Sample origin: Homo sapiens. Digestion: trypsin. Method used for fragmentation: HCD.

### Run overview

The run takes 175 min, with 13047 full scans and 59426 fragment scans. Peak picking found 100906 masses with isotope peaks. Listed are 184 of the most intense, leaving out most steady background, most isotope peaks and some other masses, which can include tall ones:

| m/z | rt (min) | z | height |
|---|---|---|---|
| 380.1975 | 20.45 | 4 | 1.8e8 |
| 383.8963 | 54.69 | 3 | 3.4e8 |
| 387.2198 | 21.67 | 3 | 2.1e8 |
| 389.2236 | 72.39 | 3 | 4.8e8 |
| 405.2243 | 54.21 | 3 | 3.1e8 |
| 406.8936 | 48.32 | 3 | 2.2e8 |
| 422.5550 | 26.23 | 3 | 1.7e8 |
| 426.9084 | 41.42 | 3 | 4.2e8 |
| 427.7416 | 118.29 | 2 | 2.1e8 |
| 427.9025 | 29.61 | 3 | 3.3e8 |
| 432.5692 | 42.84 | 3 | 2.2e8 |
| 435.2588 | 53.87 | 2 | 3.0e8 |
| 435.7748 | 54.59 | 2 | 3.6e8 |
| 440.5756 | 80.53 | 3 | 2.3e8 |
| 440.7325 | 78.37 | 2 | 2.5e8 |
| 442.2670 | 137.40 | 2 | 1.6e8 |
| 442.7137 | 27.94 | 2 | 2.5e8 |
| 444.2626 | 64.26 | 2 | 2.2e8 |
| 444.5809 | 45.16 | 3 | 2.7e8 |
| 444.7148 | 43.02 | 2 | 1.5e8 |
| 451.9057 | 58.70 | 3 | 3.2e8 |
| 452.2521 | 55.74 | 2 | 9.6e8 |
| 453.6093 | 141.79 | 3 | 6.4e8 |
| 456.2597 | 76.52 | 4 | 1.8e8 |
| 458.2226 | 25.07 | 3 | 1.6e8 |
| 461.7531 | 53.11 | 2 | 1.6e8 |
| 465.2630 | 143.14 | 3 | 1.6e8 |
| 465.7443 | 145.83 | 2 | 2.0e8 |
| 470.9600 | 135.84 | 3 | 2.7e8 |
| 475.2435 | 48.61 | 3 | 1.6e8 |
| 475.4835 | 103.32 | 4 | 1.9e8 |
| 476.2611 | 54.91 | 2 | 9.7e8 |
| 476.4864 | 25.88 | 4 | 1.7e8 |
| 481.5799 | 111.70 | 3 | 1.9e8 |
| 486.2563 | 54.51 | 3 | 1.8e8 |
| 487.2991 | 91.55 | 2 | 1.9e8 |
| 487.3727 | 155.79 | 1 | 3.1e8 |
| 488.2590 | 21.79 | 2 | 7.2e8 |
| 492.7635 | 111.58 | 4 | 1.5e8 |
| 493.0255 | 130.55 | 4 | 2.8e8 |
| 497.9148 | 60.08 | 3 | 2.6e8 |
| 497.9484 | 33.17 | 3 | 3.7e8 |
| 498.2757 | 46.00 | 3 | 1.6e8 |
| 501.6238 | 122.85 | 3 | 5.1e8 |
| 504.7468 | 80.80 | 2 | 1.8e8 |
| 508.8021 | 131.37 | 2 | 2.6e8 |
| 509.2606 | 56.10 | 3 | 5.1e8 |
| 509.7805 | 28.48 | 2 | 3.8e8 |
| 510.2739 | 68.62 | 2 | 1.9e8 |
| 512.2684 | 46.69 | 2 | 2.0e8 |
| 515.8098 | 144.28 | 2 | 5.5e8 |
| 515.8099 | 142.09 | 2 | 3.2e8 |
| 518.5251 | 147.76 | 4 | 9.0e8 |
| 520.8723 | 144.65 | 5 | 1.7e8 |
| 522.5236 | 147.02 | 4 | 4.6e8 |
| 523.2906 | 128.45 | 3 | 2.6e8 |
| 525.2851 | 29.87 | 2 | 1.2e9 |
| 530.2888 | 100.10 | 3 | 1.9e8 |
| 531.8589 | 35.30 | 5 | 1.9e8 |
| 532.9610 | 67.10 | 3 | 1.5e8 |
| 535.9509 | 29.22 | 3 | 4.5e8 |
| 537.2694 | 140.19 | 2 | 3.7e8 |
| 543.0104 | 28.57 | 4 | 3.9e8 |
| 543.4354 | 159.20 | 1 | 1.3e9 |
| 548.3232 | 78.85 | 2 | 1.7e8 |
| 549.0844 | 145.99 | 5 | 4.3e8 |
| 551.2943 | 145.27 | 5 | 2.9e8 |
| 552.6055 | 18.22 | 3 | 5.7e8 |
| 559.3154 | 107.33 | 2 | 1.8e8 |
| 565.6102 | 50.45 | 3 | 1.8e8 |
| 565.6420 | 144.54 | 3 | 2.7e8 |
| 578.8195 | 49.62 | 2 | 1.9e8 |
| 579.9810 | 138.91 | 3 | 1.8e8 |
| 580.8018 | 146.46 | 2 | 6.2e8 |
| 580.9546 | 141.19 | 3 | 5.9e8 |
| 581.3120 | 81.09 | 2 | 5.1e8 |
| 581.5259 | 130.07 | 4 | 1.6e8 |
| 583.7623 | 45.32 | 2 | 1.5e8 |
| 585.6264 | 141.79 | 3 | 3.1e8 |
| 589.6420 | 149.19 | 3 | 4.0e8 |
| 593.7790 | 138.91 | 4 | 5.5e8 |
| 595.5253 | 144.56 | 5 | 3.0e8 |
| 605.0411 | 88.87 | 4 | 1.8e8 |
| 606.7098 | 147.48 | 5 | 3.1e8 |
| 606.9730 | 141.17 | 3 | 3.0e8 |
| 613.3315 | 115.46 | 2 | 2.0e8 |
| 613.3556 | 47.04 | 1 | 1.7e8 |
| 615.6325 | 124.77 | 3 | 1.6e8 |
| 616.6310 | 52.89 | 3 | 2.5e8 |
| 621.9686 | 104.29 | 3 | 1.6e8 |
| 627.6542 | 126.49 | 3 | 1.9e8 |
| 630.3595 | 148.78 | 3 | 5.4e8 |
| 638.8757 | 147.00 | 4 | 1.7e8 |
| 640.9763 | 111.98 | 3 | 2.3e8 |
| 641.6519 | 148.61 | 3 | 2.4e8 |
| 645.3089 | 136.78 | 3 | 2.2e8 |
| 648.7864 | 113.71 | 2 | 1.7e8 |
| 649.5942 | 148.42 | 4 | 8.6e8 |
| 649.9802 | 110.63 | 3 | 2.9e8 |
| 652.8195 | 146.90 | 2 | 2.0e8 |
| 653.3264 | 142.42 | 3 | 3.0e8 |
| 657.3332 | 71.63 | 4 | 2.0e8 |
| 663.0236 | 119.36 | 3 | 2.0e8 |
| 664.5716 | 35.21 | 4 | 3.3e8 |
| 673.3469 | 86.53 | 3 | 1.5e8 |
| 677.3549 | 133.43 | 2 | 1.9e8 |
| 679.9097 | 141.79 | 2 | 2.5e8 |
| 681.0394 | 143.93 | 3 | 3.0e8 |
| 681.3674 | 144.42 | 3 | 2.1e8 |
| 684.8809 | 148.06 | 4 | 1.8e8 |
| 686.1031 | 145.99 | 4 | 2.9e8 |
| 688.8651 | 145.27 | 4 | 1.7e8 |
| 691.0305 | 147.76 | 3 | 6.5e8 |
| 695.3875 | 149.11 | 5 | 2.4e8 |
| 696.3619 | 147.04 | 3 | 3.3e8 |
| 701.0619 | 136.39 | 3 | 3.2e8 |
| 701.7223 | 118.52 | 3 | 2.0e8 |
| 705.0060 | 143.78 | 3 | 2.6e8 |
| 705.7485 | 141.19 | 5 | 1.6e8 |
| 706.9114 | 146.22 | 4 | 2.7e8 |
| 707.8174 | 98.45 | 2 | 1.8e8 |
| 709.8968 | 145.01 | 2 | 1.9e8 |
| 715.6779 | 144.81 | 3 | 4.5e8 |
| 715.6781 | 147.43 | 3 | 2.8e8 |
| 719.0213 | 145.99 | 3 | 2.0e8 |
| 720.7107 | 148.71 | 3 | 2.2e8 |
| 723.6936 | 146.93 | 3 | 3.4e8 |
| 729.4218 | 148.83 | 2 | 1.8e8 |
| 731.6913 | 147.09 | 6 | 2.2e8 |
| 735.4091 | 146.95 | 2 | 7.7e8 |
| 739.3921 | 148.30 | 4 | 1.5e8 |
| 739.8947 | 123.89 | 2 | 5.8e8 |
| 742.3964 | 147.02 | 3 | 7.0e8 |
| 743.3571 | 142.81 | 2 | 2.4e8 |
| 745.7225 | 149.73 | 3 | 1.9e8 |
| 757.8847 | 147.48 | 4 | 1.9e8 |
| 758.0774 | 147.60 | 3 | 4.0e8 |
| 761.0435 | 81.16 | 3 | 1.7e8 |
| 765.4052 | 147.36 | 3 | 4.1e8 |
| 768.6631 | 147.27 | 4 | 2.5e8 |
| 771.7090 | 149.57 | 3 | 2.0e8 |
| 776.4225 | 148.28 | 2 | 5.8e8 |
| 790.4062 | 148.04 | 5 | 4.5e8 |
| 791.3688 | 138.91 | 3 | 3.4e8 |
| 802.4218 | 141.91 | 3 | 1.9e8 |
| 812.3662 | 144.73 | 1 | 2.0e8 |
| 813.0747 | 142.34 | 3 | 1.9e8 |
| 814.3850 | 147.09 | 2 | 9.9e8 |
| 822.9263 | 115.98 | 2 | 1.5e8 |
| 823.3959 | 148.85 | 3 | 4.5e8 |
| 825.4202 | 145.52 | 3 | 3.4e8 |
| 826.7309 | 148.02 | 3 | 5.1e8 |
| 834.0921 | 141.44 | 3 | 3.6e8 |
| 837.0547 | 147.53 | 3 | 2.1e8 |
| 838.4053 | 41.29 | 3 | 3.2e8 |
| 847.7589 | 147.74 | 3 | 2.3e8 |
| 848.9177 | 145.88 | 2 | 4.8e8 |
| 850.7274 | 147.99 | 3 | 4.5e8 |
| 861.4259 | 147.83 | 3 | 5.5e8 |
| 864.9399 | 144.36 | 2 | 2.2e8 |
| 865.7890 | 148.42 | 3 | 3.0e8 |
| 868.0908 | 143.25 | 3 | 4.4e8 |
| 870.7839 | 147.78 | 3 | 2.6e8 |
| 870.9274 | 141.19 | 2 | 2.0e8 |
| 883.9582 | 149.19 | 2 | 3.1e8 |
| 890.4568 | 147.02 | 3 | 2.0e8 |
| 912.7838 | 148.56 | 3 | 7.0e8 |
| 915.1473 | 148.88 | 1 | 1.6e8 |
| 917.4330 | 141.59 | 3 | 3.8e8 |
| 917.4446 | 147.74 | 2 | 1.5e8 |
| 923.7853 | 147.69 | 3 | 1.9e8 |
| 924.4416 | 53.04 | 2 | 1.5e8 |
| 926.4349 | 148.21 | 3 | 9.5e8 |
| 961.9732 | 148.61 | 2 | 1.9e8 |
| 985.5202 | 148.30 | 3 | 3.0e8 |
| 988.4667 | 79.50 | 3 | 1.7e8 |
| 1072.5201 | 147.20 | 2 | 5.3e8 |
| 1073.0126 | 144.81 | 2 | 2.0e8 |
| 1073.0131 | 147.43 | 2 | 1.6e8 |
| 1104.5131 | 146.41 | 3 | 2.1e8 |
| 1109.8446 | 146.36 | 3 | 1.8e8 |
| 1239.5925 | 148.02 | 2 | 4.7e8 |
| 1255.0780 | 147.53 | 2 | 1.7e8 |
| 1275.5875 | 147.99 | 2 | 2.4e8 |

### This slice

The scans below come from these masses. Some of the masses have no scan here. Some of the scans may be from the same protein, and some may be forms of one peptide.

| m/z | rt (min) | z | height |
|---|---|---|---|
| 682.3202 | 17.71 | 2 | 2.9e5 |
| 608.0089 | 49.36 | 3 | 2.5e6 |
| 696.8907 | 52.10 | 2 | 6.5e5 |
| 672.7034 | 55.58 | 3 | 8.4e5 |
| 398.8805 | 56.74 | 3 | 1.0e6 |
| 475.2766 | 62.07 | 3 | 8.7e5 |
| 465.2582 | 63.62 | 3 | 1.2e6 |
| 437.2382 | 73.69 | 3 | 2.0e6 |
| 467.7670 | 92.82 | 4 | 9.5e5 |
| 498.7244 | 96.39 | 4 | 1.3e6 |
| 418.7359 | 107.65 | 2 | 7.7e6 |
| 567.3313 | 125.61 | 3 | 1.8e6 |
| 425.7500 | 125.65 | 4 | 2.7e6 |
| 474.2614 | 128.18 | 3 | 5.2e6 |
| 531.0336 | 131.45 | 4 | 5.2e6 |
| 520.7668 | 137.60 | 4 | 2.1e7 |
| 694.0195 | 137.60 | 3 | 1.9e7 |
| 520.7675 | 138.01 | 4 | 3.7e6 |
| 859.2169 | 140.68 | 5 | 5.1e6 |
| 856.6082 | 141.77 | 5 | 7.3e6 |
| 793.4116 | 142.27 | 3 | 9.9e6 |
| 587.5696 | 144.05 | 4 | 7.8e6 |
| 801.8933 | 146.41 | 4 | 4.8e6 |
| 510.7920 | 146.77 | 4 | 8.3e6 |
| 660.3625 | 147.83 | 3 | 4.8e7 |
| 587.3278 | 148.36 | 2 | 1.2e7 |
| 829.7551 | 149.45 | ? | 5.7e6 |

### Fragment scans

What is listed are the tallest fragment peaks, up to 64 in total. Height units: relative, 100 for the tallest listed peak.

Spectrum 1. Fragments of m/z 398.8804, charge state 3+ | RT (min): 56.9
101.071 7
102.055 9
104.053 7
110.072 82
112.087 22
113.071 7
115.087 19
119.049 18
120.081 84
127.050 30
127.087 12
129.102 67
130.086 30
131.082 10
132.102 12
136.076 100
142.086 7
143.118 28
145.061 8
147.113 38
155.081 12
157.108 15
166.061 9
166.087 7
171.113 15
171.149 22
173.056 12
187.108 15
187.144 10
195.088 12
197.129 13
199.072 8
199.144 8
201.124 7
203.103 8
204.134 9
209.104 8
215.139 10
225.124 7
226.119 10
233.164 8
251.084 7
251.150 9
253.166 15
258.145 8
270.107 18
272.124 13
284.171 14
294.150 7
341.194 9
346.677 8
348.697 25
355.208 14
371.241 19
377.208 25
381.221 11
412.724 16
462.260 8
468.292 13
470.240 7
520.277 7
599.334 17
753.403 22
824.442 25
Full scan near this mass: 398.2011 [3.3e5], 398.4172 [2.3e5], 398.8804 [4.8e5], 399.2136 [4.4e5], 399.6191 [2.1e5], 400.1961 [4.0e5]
Possible identities:
1) GDVVAGPMLAHK, high, 99%
Ions assigned: 104.05 [immonium M], 110.07 [immonium H], 129.10 [y_1-H2O], 130.09 [y_1-NH3], 145.06 [a_2], 147.11 [y_1], 173.06 [b_2], 226.12 [internal-AGP], 272.12 [b_3], 284.17 [y_2], 348.70 [y_6++], 355.21 [y_3], 377.21 [y_7++], 412.72 [y_8++], 462.26 [y_9++], 468.29 [y_4], 599.33 [y_5], 753.40 [y_7], 824.44 [y_8]

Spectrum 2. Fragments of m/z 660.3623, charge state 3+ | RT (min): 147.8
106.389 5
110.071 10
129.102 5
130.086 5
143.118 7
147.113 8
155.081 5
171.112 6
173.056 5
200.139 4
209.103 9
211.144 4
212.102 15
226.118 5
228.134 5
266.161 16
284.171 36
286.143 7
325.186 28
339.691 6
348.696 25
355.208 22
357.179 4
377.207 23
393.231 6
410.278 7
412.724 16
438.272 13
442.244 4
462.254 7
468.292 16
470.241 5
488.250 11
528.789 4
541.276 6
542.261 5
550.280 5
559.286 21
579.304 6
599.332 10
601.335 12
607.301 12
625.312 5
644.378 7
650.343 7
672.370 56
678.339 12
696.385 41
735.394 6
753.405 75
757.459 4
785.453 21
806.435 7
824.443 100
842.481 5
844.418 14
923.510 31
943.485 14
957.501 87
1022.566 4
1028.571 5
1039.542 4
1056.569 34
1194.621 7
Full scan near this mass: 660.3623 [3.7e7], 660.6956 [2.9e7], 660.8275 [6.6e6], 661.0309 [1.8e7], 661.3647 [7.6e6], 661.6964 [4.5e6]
Relative to scan 1, the neutral mass is about 784.45 Da heavier. The peaks in common include scan 1's y_4, y_5, y_6++, y_7, y_7++, y_8, y_8++ and y_9++. Moved by the same mass: that scan's b_2 to 957.50 (b_9 here), b_3 to 1056.57 (b_10 here).
Possible identities:
1) IPNIYAIGDVVAGPMLAHK, medium, 80%
2) PINIYAIGDVVAGPMLAHK, very low, 20%
These differ by one swap of neighbours.
Ions assigned under the best match: 110.07 [immonium H], 129.10 [y_1-H2O], 130.09 [y_1-NH3], 143.12 [internal-IG-CO], 147.11 [y_1], 155.08 [internal-GP], 171.11 [internal-IG], 173.06 [internal-GD], 200.14 [internal-NI-CO], 209.10 [internal-AH], 211.14 [b_2], 212.10 [internal-PN], 226.12 [internal-AGP], 228.13 [internal-NI], 266.16 [y_2-H2O], 284.17 [y_2], 325.19 [b_3], 348.70 [y_6++], 355.21 [y_3], 357.18 [internal-AIGD], 377.21 [y_7++], 410.28 [a_4], 412.72 [y_8++], 438.27 [b_4], 462.25 [y_9++], 468.29 [y_4], 488.25 [internal-PNIY], 550.28 [internal-PMLAH], 559.29 [internal-PNIYA], 599.33 [y_5], 601.34 [b_5], 644.38 [a_6], 672.37 [b_6], 696.39 [y_6], 753.41 [y_7], 757.46 [a_7], 785.45 [b_7], 824.44 [y_8], 842.48 [b_8], 923.51 [y_9], 957.50 [b_9], 1028.57 [a_10], 1039.54 [b_10-NH3], 1056.57 [b_10], 1194.62 [y_12]

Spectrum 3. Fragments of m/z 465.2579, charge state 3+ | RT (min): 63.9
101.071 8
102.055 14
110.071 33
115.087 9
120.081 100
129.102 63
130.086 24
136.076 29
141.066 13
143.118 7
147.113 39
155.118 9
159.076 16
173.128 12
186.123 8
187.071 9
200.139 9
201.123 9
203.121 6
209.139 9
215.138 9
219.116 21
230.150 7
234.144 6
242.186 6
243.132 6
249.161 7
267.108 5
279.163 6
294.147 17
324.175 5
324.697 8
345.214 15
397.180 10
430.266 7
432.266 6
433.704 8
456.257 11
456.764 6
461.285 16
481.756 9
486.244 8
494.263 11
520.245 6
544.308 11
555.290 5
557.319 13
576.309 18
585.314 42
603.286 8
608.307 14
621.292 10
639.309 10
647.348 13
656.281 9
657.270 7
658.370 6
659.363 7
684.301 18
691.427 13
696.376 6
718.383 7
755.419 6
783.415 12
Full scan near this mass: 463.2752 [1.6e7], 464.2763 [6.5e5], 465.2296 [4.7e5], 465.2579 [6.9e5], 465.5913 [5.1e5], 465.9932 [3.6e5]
Possible identities:
1) VGKFPFAAN[+0.9840]SRAK, high, 98%
Ions assigned: 120.08 [immonium F], 129.10 [a_2], 130.09 [y_1-NH3], 147.11 [y_1], 200.14 [y_2-H2O], 201.12 [y_2-NH3], 324.18 [y_6++], 461.29 [y_4], 481.76 [y_9++], 555.29 [y_10++], 576.31 [y_5], 647.35 [y_6], 658.37 [b_6-H2O], 718.38 [y_7]

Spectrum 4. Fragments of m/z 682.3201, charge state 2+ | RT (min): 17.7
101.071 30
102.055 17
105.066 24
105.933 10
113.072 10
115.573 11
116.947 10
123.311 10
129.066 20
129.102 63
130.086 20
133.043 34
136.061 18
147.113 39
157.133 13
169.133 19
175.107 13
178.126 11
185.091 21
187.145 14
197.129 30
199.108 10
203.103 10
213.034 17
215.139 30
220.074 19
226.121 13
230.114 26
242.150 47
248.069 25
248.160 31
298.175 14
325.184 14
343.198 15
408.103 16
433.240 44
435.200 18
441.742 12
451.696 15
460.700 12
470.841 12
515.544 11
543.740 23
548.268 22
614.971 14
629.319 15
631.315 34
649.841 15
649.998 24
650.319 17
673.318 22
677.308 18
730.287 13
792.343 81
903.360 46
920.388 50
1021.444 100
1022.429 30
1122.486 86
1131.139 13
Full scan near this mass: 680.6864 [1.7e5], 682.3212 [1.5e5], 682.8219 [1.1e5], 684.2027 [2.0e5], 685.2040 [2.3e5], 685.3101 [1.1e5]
Possible identities:
1) GALTTQDEN[+0.9840]GQTK, high, 99%
Ions assigned: 101.07 [a_2], 102.06 [immonium E], 129.07 [b_2], 129.10 [y_1-H2O], 130.09 [y_1-NH3], 147.11 [y_1], 175.11 [internal-TT-CO], 185.09 [internal-TT-H2O], 187.15 [internal-LT-CO], 197.13 [internal-LT-H2O], 203.10 [internal-TT], 215.14 [internal-LT], 230.11 [internal-TQ], 242.15 [b_3], 248.16 [y_2], 325.18 [b_4-H2O], 343.20 [b_4], 433.24 [y_4], 451.70 [y_8-H2O++], 460.70 [y_8++], 548.27 [y_5], 673.32 [precursor-H2O++], 677.31 [y_6], 792.34 [y_7], 903.36 [y_8-NH3], 920.39 [y_8], 1021.44 [y_9], 1122.49 [y_10]

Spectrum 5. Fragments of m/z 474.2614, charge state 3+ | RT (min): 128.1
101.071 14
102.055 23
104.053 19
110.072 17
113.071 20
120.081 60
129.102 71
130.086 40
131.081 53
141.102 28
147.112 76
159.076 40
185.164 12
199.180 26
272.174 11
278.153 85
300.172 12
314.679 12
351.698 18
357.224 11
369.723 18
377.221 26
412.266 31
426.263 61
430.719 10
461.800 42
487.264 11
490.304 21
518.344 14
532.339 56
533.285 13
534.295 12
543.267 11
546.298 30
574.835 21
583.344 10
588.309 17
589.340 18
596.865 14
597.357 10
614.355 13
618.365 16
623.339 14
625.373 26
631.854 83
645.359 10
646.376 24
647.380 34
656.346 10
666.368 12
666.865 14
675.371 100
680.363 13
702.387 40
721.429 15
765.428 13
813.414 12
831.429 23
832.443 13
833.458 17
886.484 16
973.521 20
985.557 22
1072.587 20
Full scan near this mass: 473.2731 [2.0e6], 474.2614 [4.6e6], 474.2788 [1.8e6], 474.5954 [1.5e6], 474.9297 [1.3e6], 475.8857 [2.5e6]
Possible identities:
1) ASNNRLFQLVMK, high, 99%
Ions assigned: 101.07 [immonium Q], 104.05 [immonium M], 120.08 [immonium F], 129.10 [y_1-H2O], 130.09 [y_1-NH3], 131.08 [a_2], 147.11 [y_1], 159.08 [b_2], 278.15 [y_2], 377.22 [y_3], 490.30 [y_4], 543.27 [b_5], 574.84 [y_9++], 618.37 [y_5], 623.34 [y_10-NH3++], 631.85 [y_10++], 656.35 [b_6], 666.37 [y_11-H2O++], 666.87 [y_11-H2O++ iso1], 675.37 [y_11++], 765.43 [y_6]

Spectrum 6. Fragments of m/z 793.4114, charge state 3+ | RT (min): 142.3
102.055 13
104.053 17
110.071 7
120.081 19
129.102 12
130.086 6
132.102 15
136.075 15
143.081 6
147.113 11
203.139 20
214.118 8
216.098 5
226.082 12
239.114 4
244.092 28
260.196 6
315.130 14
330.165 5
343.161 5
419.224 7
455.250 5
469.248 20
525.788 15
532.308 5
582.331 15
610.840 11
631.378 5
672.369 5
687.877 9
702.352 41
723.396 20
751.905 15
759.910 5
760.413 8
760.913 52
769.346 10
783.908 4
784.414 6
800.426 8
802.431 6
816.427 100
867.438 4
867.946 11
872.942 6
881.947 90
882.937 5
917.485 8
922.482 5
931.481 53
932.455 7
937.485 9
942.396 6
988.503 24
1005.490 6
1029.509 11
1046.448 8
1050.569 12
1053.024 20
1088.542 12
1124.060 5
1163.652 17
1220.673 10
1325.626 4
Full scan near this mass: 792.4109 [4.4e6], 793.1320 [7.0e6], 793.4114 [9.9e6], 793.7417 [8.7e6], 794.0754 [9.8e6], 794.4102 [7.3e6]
Possible identities:
1) STDRVLGAHILGPGAGEMVNEAAL, high, 99%
Ions assigned: 102.06 [immonium E], 104.05 [immonium M], 110.07 [immonium H], 132.10 [y_1], 143.08 [internal-AA], 203.14 [y_2], 214.12 [internal-VN], 216.10 [internal-NE-CO], 226.08 [internal-NE-H2O], 244.09 [internal-NE], 315.13 [internal-NEA], 343.16 [internal-VNE], 469.25 [b_9++], 525.79 [b_10++], 582.33 [b_11++], 610.84 [b_12++], 672.37 [b_6], 687.88 [b_14++], 723.40 [b_15++], 751.91 [b_16++], 800.43 [b_8], 816.43 [b_17++], 872.94 [b_18-H2O++], 881.95 [b_18++], 922.48 [b_19-H2O++], 931.48 [b_19++], 937.49 [b_9], 988.50 [b_20++], 1050.57 [b_10], 1053.02 [b_21++], 1088.54 [b_22++], 1124.06 [b_23++], 1163.65 [b_11], 1220.67 [b_12]

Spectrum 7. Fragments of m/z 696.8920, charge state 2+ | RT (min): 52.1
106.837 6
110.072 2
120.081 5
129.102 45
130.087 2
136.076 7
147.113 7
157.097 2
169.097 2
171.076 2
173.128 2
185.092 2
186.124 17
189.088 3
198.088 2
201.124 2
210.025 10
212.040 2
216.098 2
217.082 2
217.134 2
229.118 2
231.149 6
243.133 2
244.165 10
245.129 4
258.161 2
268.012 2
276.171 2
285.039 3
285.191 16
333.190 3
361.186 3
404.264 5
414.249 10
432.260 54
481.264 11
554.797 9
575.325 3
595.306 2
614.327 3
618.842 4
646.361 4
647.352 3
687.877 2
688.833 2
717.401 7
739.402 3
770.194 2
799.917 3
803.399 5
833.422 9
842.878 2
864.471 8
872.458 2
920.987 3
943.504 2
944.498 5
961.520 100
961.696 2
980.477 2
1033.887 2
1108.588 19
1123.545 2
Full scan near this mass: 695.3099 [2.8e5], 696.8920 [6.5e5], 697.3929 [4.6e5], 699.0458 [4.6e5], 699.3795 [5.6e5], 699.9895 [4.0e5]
Relative to scan 3, the neutral mass is about 0.98 Da lighter. The peaks in common include scan 3's y_1. Moved by the same mass, divided by the ion's charge: that scan's y_5 to 575.33, y_6 to 646.36, y_7 to 717.40, y_9++ to 481.26, y_10++ to 554.80.
Possible identities:
1) VGKFPFAANSRAK, high, 99%
Ions assigned: 120.08 [immonium F], 129.10 [a_2], 130.09 [y_1-NH3], 147.11 [y_1], 157.10 [b_2], 186.12 [internal-GK], 201.12 [y_2-NH3], 217.13 [internal-FP-CO], 245.13 [internal-FP], 276.17 [internal-KF], 285.19 [b_3], 333.19 [internal-GKF], 404.26 [a_4], 414.25 [b_4-H2O], 432.26 [b_4], 481.26 [y_9++], 554.80 [y_10++], 575.33 [y_5], 618.84 [y_11++], 646.36 [y_6], 647.35 [y_12++], 687.88 [precursor-H2O++], 717.40 [y_7], 864.47 [y_8], 943.50 [y_9-H2O], 944.50 [y_9-NH3], 961.52 [y_9], 1108.59 [y_10]

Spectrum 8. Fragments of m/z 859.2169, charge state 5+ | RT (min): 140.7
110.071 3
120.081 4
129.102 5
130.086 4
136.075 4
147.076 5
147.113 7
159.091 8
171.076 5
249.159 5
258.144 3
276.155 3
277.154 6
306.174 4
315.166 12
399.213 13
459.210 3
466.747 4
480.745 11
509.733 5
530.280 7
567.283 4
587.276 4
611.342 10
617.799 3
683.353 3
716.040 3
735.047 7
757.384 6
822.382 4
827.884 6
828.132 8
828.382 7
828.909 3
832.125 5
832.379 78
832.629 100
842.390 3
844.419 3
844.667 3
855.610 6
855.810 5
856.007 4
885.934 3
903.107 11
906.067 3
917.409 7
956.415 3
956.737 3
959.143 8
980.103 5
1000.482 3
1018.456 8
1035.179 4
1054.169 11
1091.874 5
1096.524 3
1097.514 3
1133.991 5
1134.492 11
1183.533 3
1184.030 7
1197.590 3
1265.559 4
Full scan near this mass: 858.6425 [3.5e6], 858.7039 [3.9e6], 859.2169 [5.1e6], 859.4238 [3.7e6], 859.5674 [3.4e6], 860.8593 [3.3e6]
Possible identities:
1) LSPYPSSPMRRPQSADAYMTRSLNPALDGLTC[+57.0215]GLTSHDK at M+1, low, 45%
2) LSPYPSSPMRRPQSADAYMTRSLN[+0.9840]PALDGLTC[+57.0215]GLTSHDK, very low, 15%
3) LSPYPSSPMR[+0.9840]RPQSADAYMTRSLNPALDGLTC[+57.0215]GLTSHDK, very low, 10%
4) LSPYPSSPMRR[+0.9840]PQSADAYMTRSLNPALDGLTC[+57.0215]GLTSHDK, very low, 10%
5) something else, very low, 20%
Ions assigned under the best match: 110.07 [immonium H], 129.10 [y_1-H2O], 130.09 [y_1-NH3], 136.08 [immonium Y], 147.11 [y_1], 459.21 [y_8++], 509.73 [y_9++], 587.28 [y_5], 757.38 [y_7], 855.61 [precursor-NH3^5], 855.81 [precursor-NH3^5 iso1], 856.01 [precursor-NH3^5 iso2], 885.93 [b_16++], 903.11 [b_24+++], 917.41 [y_8], 959.14 [b_26+++], 1018.46 [y_9], 1035.18 [b_28+++], 1054.17 [b_29+++], 1091.87 [b_30+++]

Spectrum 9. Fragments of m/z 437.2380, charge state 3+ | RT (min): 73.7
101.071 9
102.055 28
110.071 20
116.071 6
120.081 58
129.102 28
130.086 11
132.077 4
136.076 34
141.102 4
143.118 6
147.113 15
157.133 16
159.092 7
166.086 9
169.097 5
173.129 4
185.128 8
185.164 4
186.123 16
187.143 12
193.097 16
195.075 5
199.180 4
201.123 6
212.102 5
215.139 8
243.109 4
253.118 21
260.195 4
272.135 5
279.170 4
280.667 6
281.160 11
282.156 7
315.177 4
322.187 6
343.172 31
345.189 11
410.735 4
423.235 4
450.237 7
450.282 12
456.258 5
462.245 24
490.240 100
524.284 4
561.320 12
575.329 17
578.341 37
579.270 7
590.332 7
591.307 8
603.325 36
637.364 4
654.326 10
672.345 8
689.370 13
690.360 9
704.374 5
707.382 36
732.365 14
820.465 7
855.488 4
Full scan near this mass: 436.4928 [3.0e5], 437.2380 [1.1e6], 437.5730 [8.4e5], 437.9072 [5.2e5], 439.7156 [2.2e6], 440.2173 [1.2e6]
Possible identities:
1) RDAFLEQFRK, high, 99%
Ions assigned: 101.07 [immonium Q], 102.06 [immonium E], 120.08 [immonium F], 129.10 [y_1-H2O], 130.09 [y_1-NH3], 147.11 [y_1], 272.14 [b_2], 281.16 [y_4-NH3++], 315.18 [a_3], 343.17 [b_3], 345.19 [y_5-H2O++], 410.74 [y_6++], 450.28 [y_3], 462.25 [a_4], 490.24 [b_4], 575.33 [a_5], 578.34 [y_4], 603.33 [b_5], 689.37 [y_5-H2O], 690.36 [y_5-NH3], 704.37 [a_6], 707.38 [y_5], 732.37 [b_6], 820.47 [y_6]

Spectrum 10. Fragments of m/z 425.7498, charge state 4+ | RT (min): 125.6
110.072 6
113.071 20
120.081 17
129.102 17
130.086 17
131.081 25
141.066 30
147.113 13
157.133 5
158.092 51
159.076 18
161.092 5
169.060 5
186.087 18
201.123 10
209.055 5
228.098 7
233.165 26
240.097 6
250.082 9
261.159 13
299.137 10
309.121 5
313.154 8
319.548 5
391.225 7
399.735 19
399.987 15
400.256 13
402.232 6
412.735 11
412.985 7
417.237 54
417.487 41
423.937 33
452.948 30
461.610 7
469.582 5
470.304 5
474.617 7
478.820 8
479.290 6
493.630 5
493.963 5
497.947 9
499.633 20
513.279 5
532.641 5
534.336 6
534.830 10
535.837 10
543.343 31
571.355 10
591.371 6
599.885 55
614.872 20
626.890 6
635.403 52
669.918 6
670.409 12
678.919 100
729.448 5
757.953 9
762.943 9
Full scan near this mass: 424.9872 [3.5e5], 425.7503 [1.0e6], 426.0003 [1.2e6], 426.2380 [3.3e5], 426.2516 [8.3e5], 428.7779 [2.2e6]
Possible identities:
1) NAGTSALEVLRRATIK, high, 99%
Ions assigned: 129.10 [y_1-H2O], 130.09 [y_1-NH3], 131.08 [internal-GT-CO], 141.07 [internal-GT-H2O], 147.11 [y_1], 158.09 [a_2], 159.08 [internal-GT], 169.06 [b_2-NH3], 186.09 [b_2], 319.55 [y_8+++], 400.26 [y_10+++], 423.94 [y_11+++], 452.95 [y_12+++], 470.30 [y_8-NH3++], 478.82 [y_8++], 534.34 [y_9-H2O++], 534.83 [y_9-NH3++], 543.34 [y_9++], 571.36 [y_5-NH3], 591.37 [y_10-NH3++], 599.89 [y_10++], 626.89 [y_11-NH3++], 635.40 [y_11++], 669.92 [y_12-H2O++], 670.41 [y_12-NH3++], 678.92 [y_12++], 729.45 [y_13++], 757.95 [y_14++]

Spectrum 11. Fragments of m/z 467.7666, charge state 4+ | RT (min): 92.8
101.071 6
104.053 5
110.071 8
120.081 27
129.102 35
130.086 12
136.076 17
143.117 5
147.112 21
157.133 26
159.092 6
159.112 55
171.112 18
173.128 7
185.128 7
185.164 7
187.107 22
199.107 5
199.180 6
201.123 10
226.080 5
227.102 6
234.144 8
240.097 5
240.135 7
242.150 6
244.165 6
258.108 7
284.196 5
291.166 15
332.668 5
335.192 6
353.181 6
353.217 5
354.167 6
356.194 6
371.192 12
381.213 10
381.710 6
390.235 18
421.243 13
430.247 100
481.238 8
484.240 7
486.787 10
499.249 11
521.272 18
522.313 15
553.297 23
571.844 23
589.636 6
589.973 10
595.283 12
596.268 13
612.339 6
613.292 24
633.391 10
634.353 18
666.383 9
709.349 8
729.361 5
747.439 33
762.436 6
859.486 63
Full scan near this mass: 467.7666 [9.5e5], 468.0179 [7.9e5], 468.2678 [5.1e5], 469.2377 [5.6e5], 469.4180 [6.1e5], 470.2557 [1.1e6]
Possible identities:
1) QELQNLVAIPEKEKTK, high, 99%
Ions assigned: 101.07 [a_1], 129.10 [y_1-H2O], 130.09 [y_1-NH3], 143.12 [internal-VA-CO], 147.11 [y_1], 157.13 [internal-AI-CO], 171.11 [internal-VA], 185.13 [internal-AI], 199.11 [internal-PE-CO], 227.10 [internal-PE], 240.10 [b_2-H2O], 242.15 [internal-LQ], 258.11 [b_2], 284.20 [internal-LVA], 353.18 [b_3-H2O], 354.17 [b_3-NH3], 356.19 [internal-LQN], 371.19 [b_3], 421.24 [y_7-H2O++], 430.25 [y_7++], 481.24 [b_4-H2O], 484.24 [internal-PEKE], 486.79 [y_8++], 499.25 [b_4], 522.31 [y_9++], 571.84 [y_10++], 595.28 [b_5-H2O], 596.27 [b_5-NH3], 613.29 [b_5], 633.39 [y_5], 709.35 [b_6-NH3], 762.44 [y_6], 859.49 [y_7]

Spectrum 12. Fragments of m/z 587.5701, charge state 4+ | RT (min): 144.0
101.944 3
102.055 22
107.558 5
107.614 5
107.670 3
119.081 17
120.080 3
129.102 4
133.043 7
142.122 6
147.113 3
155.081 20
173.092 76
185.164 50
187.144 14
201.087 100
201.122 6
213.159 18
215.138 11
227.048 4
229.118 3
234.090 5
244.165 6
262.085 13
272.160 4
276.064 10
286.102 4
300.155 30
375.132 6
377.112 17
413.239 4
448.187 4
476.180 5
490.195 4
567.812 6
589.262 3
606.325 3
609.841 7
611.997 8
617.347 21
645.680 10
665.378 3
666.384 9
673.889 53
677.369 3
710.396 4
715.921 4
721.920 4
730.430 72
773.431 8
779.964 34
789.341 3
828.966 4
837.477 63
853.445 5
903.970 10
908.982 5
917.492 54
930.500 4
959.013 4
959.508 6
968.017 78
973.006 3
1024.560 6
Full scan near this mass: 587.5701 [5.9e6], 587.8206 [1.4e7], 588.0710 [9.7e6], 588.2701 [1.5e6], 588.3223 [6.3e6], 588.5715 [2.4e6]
Possible identities:
1) AEVITC[+57.0215]DVLLVC[+57.0215]IGRRPFTK, high, 99%
Ions assigned: 102.06 [immonium E], 120.08 [immonium F], 129.10 [y_1-H2O], 133.04 [immonium C(cam)], 147.11 [y_1], 173.09 [a_2], 185.16 [internal-VI-CO], 187.14 [internal-IT-CO], 201.09 [b_2], 201.12 [internal-EV-CO], 213.16 [internal-VI], 215.14 [internal-IT], 229.12 [internal-EV], 234.09 [internal-TC[+57.0215]-CO], 262.09 [internal-TC[+57.0215]], 272.16 [a_3], 276.06 [internal-C[+57.0215]D], 300.16 [b_3], 375.13 [internal-C[+57.0215]DV], 377.11 [internal-TC[+57.0215]D], 413.24 [b_4], 476.18 [internal-TC[+57.0215]DV], 490.20 [internal-ITC[+57.0215]D], 567.81 [y_9++], 612.00 [y_15+++], 617.35 [y_10++], 645.68 [y_16+++], 665.38 [y_11-NH3++], 673.89 [y_11++], 721.92 [y_12-NH3++], 730.43 [y_12++], 779.96 [y_13++], 789.34 [b_7], 828.97 [y_14-NH3++], 837.48 [y_14++], 908.98 [y_15-NH3++], 917.49 [y_15++], 959.01 [y_16-H2O++], 959.51 [y_16-NH3++], 968.02 [y_16++], 1024.56 [y_17++]

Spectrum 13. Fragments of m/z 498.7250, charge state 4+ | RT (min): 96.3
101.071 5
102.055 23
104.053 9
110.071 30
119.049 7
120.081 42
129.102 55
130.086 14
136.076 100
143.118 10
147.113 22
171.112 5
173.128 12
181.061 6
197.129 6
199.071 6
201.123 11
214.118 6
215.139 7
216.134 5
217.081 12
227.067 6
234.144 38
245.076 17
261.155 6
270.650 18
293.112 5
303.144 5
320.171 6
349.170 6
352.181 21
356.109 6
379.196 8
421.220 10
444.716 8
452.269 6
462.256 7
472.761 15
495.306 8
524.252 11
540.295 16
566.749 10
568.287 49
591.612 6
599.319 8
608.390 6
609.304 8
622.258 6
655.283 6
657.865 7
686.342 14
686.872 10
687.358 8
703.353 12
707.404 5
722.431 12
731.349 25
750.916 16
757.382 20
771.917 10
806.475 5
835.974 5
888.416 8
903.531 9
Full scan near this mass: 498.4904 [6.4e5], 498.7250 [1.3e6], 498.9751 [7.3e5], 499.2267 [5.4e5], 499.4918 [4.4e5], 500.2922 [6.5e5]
Possible identities:
1) YRTFYEDEMASHLDSK, high, 99%
Ions assigned: 102.06 [immonium E], 104.05 [immonium M], 110.07 [immonium H], 120.08 [immonium F], 129.10 [y_1-H2O], 130.09 [y_1-NH3], 136.08 [immonium Y], 147.11 [y_1], 216.13 [y_2-H2O], 217.08 [internal-ED-CO], 227.07 [internal-ED-H2O], 234.14 [y_2], 245.08 [internal-ED], 293.11 [internal-YE], 303.14 [b_2-NH3], 320.17 [b_2], 349.17 [y_3], 379.20 [y_7++], 421.22 [b_3], 444.72 [y_8++], 462.26 [y_4], 540.30 [a_4], 566.75 [y_10++], 568.29 [b_4], 599.32 [y_5], 622.26 [y_11-H2O++], 686.34 [y_6], 703.35 [a_5], 731.35 [b_5], 757.38 [y_7], 888.42 [y_8]

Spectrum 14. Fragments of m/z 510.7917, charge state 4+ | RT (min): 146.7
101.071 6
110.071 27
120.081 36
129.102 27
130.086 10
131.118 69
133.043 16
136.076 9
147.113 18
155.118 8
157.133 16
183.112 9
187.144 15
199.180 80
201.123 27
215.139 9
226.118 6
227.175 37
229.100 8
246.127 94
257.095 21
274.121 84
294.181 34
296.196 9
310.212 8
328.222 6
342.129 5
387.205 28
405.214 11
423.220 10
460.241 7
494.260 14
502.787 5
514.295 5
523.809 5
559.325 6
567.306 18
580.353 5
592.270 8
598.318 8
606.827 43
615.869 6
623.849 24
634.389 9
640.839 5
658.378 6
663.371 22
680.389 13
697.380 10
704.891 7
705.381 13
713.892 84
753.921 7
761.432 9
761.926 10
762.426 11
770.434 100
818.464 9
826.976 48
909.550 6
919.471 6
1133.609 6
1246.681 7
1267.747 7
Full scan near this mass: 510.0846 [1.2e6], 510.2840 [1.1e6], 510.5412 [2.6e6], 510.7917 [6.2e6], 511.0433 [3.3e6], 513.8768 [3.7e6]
Possible identities:
1) LC[+57.0215]LLLTLPRLTNHAEFK at M+1, high, 99%
Ions assigned: 110.07 [immonium H], 120.08 [immonium F], 129.10 [y_1-H2O], 130.09 [y_1-NH3], 133.04 [immonium C(cam)], 147.11 [y_1], 187.14 [internal-LT-CO], 199.18 [internal-LL-CO], 215.14 [internal-LT], 227.18 [internal-LL], 246.13 [a_2], 274.12 [b_2], 294.18 [y_2], 310.21 [internal-LLT-H2O], 328.22 [internal-LLT], 387.21 [b_3], 405.21 [y_3-H2O], 423.22 [y_3], 494.26 [y_4], 598.32 [y_10-NH3++], 606.83 [y_10++], 663.37 [y_11++], 680.39 [precursor+++], 704.89 [y_12-H2O++], 705.38 [y_12-NH3++], 713.89 [y_12++], 761.43 [y_13-H2O++], 761.93 [y_13-NH3++], 762.43 [y_13-NH3++ iso1], 770.43 [y_13++], 818.46 [y_14-NH3++], 826.98 [y_14++]

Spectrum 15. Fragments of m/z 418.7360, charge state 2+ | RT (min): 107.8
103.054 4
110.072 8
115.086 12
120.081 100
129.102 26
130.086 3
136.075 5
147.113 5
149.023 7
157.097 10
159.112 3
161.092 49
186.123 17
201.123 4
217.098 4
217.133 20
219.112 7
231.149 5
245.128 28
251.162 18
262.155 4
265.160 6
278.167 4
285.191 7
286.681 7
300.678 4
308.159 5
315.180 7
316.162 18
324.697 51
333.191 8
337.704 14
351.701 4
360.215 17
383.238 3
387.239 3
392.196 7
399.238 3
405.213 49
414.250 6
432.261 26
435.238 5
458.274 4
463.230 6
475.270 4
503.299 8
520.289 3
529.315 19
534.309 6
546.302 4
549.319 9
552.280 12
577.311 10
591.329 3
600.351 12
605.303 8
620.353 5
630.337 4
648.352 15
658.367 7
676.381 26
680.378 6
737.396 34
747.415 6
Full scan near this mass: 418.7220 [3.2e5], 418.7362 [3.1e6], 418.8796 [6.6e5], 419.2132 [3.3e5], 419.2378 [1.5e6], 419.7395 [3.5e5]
Compared with scan 7, this peptide measures about 556.31 Da lighter. The peaks in common include scan 7's b_2, b_3 and b_4. Moved by the same mass: that scan's y_7 to 161.09 (y_2 here), y_8 to 308.16 (y_3 here), y_9 to 405.21 (y_4 here), y_10 to 552.28 (y_5 here).
Possible identities:
1) VGKFPFAA, high, 99%
Ions assigned: 120.08 [immonium F], 129.10 [a_2], 157.10 [b_2], 161.09 [y_2], 186.12 [internal-GK], 217.13 [internal-FP-CO], 219.11 [internal-FA], 245.13 [internal-FP], 265.16 [b_5++], 285.19 [b_3], 308.16 [y_3], 316.16 [internal-PFA], 333.19 [internal-GKF], 392.20 [internal-FPF], 405.21 [y_4], 414.25 [b_4-H2O], 432.26 [b_4], 463.23 [internal-FPFA], 520.29 [internal-KFPF], 529.32 [b_5], 552.28 [y_5], 658.37 [b_6-H2O], 676.38 [b_6], 680.38 [y_6], 737.40 [y_7], 747.42 [b_7]

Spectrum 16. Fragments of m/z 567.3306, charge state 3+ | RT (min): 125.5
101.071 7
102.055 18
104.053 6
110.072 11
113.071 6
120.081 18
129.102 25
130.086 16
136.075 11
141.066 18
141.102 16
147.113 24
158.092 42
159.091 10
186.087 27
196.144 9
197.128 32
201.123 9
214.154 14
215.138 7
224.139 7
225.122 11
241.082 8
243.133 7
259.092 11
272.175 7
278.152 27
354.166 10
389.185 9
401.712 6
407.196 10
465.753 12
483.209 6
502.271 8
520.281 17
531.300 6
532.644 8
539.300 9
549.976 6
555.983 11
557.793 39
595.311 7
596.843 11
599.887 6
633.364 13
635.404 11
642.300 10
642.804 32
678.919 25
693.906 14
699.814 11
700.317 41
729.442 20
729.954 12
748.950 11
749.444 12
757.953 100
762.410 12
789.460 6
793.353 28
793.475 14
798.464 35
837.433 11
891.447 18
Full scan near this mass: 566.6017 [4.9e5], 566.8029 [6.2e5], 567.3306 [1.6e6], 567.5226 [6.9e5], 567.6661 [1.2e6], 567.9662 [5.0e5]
The same neutral mass as scan 10, in a different charge state and at about the same time. Recurring here: that scan's b_2, y_1, y_10++, y_11++, y_12++, y_13++ and y_14++.
Possible identities:
1) NAGTSALEVLRRATIK, fairly high, 90%
Ions assigned: 102.06 [immonium E], 129.10 [y_1-H2O], 130.09 [y_1-NH3], 147.11 [y_1], 158.09 [a_2], 186.09 [b_2], 599.89 [y_10++], 635.40 [y_11++], 678.92 [y_12++], 729.44 [y_13++], 748.95 [y_14-H2O++], 749.44 [y_14-NH3++], 757.95 [y_14++], 793.48 [y_15++]

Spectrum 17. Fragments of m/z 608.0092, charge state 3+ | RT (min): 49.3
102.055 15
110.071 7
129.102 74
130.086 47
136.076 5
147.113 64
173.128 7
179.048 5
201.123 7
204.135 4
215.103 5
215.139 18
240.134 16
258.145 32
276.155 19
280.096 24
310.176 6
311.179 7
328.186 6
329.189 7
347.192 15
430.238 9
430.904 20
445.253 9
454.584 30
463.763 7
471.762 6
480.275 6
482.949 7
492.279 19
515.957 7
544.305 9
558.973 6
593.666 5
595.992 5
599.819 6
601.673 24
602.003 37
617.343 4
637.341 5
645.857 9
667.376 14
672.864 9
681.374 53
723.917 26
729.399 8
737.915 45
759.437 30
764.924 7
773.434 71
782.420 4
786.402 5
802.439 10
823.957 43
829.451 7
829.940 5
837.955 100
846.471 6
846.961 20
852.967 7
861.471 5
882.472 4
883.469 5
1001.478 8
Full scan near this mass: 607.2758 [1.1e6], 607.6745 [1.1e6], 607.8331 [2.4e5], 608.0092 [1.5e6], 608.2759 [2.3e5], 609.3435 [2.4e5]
Possible identities:
1) VTGLNRRELGHGALAEK at M+1, high, 99%
Ions assigned: 102.06 [immonium E], 110.07 [immonium H], 129.10 [y_1-H2O], 130.09 [y_1-NH3], 147.11 [y_1], 173.13 [a_2], 201.12 [b_2], 240.13 [b_3-H2O], 258.15 [b_3], 276.16 [y_2], 347.19 [y_3], 463.76 [b_8++], 601.67 [precursor-H2O+++], 602.00 [precursor-NH3+++], 617.34 [b_11++], 637.34 [b_12-NH3++], 645.86 [b_12++], 672.86 [b_13-NH3++], 681.37 [b_13++], 729.40 [b_14-NH3++], 737.92 [b_14++], 764.92 [b_15-NH3++], 773.43 [b_15++], 782.42 [y_8], 802.44 [y_15-NH3++], 837.96 [b_16++], 852.97 [y_16-NH3++], 861.47 [y_16++]

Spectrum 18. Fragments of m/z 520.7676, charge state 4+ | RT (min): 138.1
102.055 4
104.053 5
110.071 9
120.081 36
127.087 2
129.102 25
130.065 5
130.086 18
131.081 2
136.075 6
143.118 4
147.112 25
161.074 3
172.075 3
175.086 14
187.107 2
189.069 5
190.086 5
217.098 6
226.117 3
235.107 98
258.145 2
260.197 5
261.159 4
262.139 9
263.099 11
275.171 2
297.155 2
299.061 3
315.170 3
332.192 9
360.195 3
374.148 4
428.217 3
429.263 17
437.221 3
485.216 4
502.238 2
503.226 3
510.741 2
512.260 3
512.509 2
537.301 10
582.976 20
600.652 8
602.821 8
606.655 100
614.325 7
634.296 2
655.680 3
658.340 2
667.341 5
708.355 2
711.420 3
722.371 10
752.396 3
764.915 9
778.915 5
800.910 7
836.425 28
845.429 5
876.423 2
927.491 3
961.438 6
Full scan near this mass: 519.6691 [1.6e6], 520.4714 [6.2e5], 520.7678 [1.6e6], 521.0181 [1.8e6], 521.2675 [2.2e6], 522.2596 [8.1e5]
Possible identities:
1) DFASRGIEMSEVRLNLDK, high, 99%
Ions assigned: 102.06 [immonium E], 104.05 [immonium M], 120.08 [immonium F], 129.10 [y_1-H2O], 130.09 [y_1-NH3], 147.11 [y_1], 235.11 [a_2], 262.14 [y_2], 263.10 [b_2], 429.26 [y_7++], 537.30 [y_9++], 582.98 [y_15+++], 602.82 [y_10++], 606.66 [y_16+++], 634.30 [b_6], 655.68 [y_17+++], 658.34 [y_11-H2O++], 667.34 [y_11++], 752.40 [y_13++], 876.42 [b_8]

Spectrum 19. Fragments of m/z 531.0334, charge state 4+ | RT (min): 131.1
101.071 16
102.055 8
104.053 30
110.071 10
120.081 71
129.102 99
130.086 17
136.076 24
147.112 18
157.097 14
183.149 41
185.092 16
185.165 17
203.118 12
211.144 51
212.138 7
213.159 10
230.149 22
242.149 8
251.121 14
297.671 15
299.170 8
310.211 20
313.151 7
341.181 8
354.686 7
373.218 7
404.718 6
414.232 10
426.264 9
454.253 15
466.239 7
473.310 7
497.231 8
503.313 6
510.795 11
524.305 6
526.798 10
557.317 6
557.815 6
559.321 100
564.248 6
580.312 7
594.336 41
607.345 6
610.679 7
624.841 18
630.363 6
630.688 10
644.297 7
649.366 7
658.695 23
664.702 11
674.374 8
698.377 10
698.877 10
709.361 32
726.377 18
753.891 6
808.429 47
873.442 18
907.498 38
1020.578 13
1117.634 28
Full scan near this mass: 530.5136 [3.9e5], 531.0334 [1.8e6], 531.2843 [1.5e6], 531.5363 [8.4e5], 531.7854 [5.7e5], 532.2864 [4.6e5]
Possible identities:
1) TKPSPSQFMPLVVDYRQK, high, 99%
Ions assigned: 101.07 [immonium Q], 104.05 [immonium M], 120.08 [immonium F], 129.10 [y_1-H2O], 130.09 [y_1-NH3], 136.08 [immonium Y], 147.11 [y_1], 157.10 [internal-PS-CO], 183.15 [internal-PL-CO], 185.09 [internal-PS], 185.17 [internal-LV-CO], 211.14 [internal-PL], 212.14 [b_2-H2O], 213.16 [internal-LV], 230.15 [b_2], 297.67 [y_4++], 310.21 [internal-PLV], 313.15 [internal-PSQ], 354.69 [b_7-H2O++], 373.22 [y_9+++], 404.72 [y_6++], 414.23 [b_4], 454.25 [y_7++], 497.23 [internal-PSPSQ], 510.80 [y_8++], 524.31 [internal-PLVVD], 559.32 [y_9++], 580.31 [b_6-H2O], 594.34 [y_4], 624.84 [y_10++], 698.38 [y_11++], 698.88 [y_11++ iso1], 709.36 [y_5], 726.38 [b_7], 753.89 [y_12-NH3++], 808.43 [y_6], 873.44 [b_8], 907.50 [y_7], 1020.58 [y_8], 1117.63 [y_9]

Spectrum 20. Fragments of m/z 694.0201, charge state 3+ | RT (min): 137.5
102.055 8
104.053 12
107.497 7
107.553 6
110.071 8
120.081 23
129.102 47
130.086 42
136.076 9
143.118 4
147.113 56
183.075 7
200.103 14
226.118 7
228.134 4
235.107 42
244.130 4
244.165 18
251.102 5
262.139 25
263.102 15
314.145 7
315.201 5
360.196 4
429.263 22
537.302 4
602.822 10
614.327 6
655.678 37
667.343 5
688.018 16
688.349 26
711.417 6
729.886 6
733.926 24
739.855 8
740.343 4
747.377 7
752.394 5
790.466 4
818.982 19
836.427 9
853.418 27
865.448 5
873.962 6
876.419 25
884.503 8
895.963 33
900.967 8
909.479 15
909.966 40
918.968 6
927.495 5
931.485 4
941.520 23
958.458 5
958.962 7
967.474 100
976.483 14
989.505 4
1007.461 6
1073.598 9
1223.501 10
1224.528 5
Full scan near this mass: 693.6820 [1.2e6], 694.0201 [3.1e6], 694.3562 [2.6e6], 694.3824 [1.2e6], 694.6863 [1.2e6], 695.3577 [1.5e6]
The same neutral mass as scan 18, in a different charge state. Shared peaks include scan 18's y_1, y_2, y_7++, y_9++, y_10++, y_11++, y_13++ and y_17+++.
Possible identities:
1) DFASRGIEMSEVRLNLDK, high, 99%
Ions assigned: 102.06 [immonium E], 104.05 [immonium M], 120.08 [immonium F], 129.10 [y_1-H2O], 130.09 [y_1-NH3], 147.11 [y_1], 228.13 [internal-LN], 235.11 [a_2], 244.13 [y_2-H2O], 262.14 [y_2], 263.10 [b_2], 429.26 [y_7++], 537.30 [y_9++], 602.82 [y_10++], 655.68 [y_17+++], 667.34 [y_11++], 688.02 [precursor-H2O+++], 688.35 [precursor-NH3+++], 739.86 [b_13++], 747.38 [b_7], 752.39 [y_13++], 853.42 [b_15++], 865.45 [y_15-NH3++], 873.96 [y_15++], 876.42 [b_8], 909.48 [y_16++], 909.97 [b_16++], 958.96 [b_17-NH3++], 967.47 [b_17++], 1007.46 [b_9], 1073.60 [y_9]

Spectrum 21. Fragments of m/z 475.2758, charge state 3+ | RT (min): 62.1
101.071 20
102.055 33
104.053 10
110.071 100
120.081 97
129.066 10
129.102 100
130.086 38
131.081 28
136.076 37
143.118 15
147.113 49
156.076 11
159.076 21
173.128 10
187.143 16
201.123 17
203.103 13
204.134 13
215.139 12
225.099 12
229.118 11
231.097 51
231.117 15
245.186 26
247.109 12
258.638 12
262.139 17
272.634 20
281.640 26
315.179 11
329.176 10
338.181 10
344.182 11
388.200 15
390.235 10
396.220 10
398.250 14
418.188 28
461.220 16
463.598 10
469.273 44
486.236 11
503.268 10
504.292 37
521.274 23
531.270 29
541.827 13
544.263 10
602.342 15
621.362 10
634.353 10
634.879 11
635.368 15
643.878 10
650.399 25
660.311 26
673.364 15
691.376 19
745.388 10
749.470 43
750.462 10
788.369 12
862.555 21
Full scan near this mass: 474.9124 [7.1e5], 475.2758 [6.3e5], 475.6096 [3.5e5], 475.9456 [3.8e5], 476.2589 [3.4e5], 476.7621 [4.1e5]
Possible identities:
1) HSVHTLVFRSLK, high, 99%
Ions assigned: 110.07 [immonium H], 120.08 [immonium F], 129.10 [y_1-H2O], 130.09 [y_1-NH3], 147.11 [y_1], 173.13 [internal-SL-CO], 187.14 [internal-TL-CO], 201.12 [internal-SL], 215.14 [internal-TL], 225.10 [b_2], 231.12 [b_4++], 272.63 [b_5-H2O++], 281.64 [b_5++], 329.18 [b_6-H2O++], 338.18 [b_6++], 461.22 [b_4], 469.27 [precursor-H2O+++], 504.29 [internal-FRSL], 541.83 [y_9-H2O++], 544.26 [b_5-H2O], 634.88 [y_11-H2O++], 635.37 [y_11-NH3++], 643.88 [y_11++], 650.40 [y_5], 749.47 [y_6], 862.56 [y_7]

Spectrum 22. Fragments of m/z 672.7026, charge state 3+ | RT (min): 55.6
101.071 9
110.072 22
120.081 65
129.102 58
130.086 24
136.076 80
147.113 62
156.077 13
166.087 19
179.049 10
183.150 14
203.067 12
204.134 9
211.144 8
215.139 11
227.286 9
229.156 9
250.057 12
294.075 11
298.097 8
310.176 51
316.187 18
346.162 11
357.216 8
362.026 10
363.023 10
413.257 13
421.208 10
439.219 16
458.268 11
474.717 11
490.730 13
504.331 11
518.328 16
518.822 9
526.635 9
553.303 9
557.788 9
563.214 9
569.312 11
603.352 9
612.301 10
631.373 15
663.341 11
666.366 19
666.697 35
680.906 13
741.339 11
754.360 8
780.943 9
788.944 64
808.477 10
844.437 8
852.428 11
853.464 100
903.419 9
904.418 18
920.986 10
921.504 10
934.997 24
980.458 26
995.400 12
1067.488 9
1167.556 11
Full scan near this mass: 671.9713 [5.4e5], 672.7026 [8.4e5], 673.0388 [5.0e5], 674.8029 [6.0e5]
Possible identities:
1) IRRSPSKPLPEVTDEYK at M+1, fairly high, 90%
Ions assigned: 129.10 [y_1-H2O], 130.09 [y_1-NH3], 136.08 [immonium Y], 147.11 [y_1], 183.15 [internal-PL-CO], 211.14 [internal-PL], 310.18 [y_2], 413.26 [b_7++], 421.21 [y_3-H2O], 439.22 [y_3], 490.73 [y_8++], 518.33 [b_9++], 631.37 [b_11++], 666.37 [precursor-H2O+++], 666.70 [precursor-NH3+++], 680.91 [b_12++], 754.36 [y_6], 788.94 [b_14++], 808.48 [b_7-NH3], 853.46 [b_15++], 935.00 [b_16++], 980.46 [y_8]

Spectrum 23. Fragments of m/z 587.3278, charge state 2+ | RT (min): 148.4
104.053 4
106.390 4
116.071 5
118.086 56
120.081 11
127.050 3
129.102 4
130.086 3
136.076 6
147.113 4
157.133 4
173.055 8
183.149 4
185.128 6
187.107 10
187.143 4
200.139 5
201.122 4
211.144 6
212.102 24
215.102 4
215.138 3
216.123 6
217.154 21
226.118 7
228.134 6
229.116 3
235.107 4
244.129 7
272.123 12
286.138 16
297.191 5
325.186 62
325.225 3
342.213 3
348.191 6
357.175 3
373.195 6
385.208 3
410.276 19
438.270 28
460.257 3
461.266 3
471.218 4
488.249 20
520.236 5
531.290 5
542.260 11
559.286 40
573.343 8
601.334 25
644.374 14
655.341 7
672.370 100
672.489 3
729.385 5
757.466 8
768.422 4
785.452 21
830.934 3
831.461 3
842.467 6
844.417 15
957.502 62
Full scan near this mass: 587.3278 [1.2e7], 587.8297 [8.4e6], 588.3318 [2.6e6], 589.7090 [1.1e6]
Possible identities:
1) IPNIYAIGDVV, high, 99%
Ions assigned: 118.09 [y_1], 136.08 [immonium Y], 157.13 [internal-AI-CO], 173.06 [internal-GD], 183.15 [a_2], 185.13 [internal-AI], 187.11 [internal-DV-CO], 200.14 [internal-NI-CO], 211.14 [b_2], 212.10 [internal-PN], 215.10 [internal-DV], 217.15 [y_2], 228.13 [internal-NI], 235.11 [internal-YA], 272.12 [internal-GDV], 286.14 [internal-IGD], 297.19 [a_3], 325.19 [b_3], 348.19 [internal-IYA], 357.18 [internal-AIGD], 385.21 [internal-IGDV], 410.28 [a_4], 438.27 [b_4], 488.25 [internal-PNIY], 559.29 [internal-PNIYA], 601.33 [b_5], 644.37 [a_6], 655.34 [b_6-NH3], 672.37 [b_6], 768.42 [b_7-NH3], 785.45 [b_7], 831.46 [y_8-H2O], 842.47 [b_8], 957.50 [b_9]

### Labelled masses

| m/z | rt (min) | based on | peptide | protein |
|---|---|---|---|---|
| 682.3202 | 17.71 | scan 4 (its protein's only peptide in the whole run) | GALTTQDEN[+0.9840]GQTK | AKAP8L (rests on one peptide) |
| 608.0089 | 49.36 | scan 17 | VTGLNRRELGHGALAEK at M+1 | PNPT1 |
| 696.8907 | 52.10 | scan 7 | VGKFPFAANSRAK | DLD |
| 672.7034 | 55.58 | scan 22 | IRRSPSKPLPEVTDEYK at M+1 | SSB |
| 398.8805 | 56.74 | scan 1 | GDVVAGPMLAHK | DLD |
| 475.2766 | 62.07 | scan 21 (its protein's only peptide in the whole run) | HSVHTLVFRSLK | PLRG1 (rests on one peptide) |
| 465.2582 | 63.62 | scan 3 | VGKFPFAAN[+0.9840]SRAK | DLD |
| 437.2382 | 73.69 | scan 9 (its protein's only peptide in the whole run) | RDAFLEQFRK | TUBG2 (rests on one peptide) |
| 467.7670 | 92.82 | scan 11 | QELQNLVAIPEKEKTK | BMERB1 |
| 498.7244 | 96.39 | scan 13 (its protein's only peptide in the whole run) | YRTFYEDEMASHLDSK | AKAP8L (rests on one peptide) |
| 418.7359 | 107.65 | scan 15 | VGKFPFAA | DLD |
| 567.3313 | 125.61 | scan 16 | NAGTSALEVLRRATIK | CACNA1E |
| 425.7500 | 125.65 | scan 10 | NAGTSALEVLRRATIK | CACNA1E |
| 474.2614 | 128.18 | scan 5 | ASNNRLFQLVMK | WDR47 |
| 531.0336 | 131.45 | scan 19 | TKPSPSQFMPLVVDYRQK | PNPT1 |
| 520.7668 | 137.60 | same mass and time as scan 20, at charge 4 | DFASRGIEMSEVRLNLDK | DLD |
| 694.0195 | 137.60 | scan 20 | DFASRGIEMSEVRLNLDK | DLD |
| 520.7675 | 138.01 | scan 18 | DFASRGIEMSEVRLNLDK | DLD |
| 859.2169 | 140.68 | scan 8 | LSPYPSSPMRRPQSADAYMTRSLNPALDGLTC[+57.0215]GLTSHDK at M+1 (only a guess) | WDR47, if the peptide is right |
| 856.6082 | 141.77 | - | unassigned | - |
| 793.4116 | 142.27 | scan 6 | STDRVLGAHILGPGAGEMVNEAAL | DLD |
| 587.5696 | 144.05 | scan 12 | AEVITC[+57.0215]DVLLVC[+57.0215]IGRRPFTK | DLD |
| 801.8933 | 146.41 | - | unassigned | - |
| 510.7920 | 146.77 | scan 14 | LC[+57.0215]LLLTLPRLTNHAEFK at M+1 | WDR47 |
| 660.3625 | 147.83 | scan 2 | IPNIYAIGDVVAGPMLAHK (uncertain) | DLD, if the peptide is right |
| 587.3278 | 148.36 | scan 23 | IPNIYAIGDVV | DLD |
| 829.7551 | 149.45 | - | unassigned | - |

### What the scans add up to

- Scans 1, 3, 6, 7, 12, 15, 18, 20 and 23: 7 peptides of Dihydrolipoyl dehydrogenase, mitochondrial (DLD, P09622). These scans cover residues 105-122, 301-320, 347-365, 418-430 and 446-469 of its 509 residues. Scan 2 may belong here too.
- Scans 4 and 13: 2 peptides of A-kinase anchor protein 8-like (AKAP8L, Q9ULX6). These scans cover residues 350-362 and 396-411 of its 646 residues.
- Scans 5 and 14: 2 peptides of WD repeat-containing protein 47 (WDR47, O94967). These scans cover residues 137-153 and 189-200 of its 919 residues. Scan 8 may belong here too.
- Scans 17 and 19: 2 peptides of Polyribonucleotide nucleotidyltransferase 1, mitochondrial (PNPT1, Q8TCS8). These scans cover residues 88-105 and 440-456 of its 783 residues.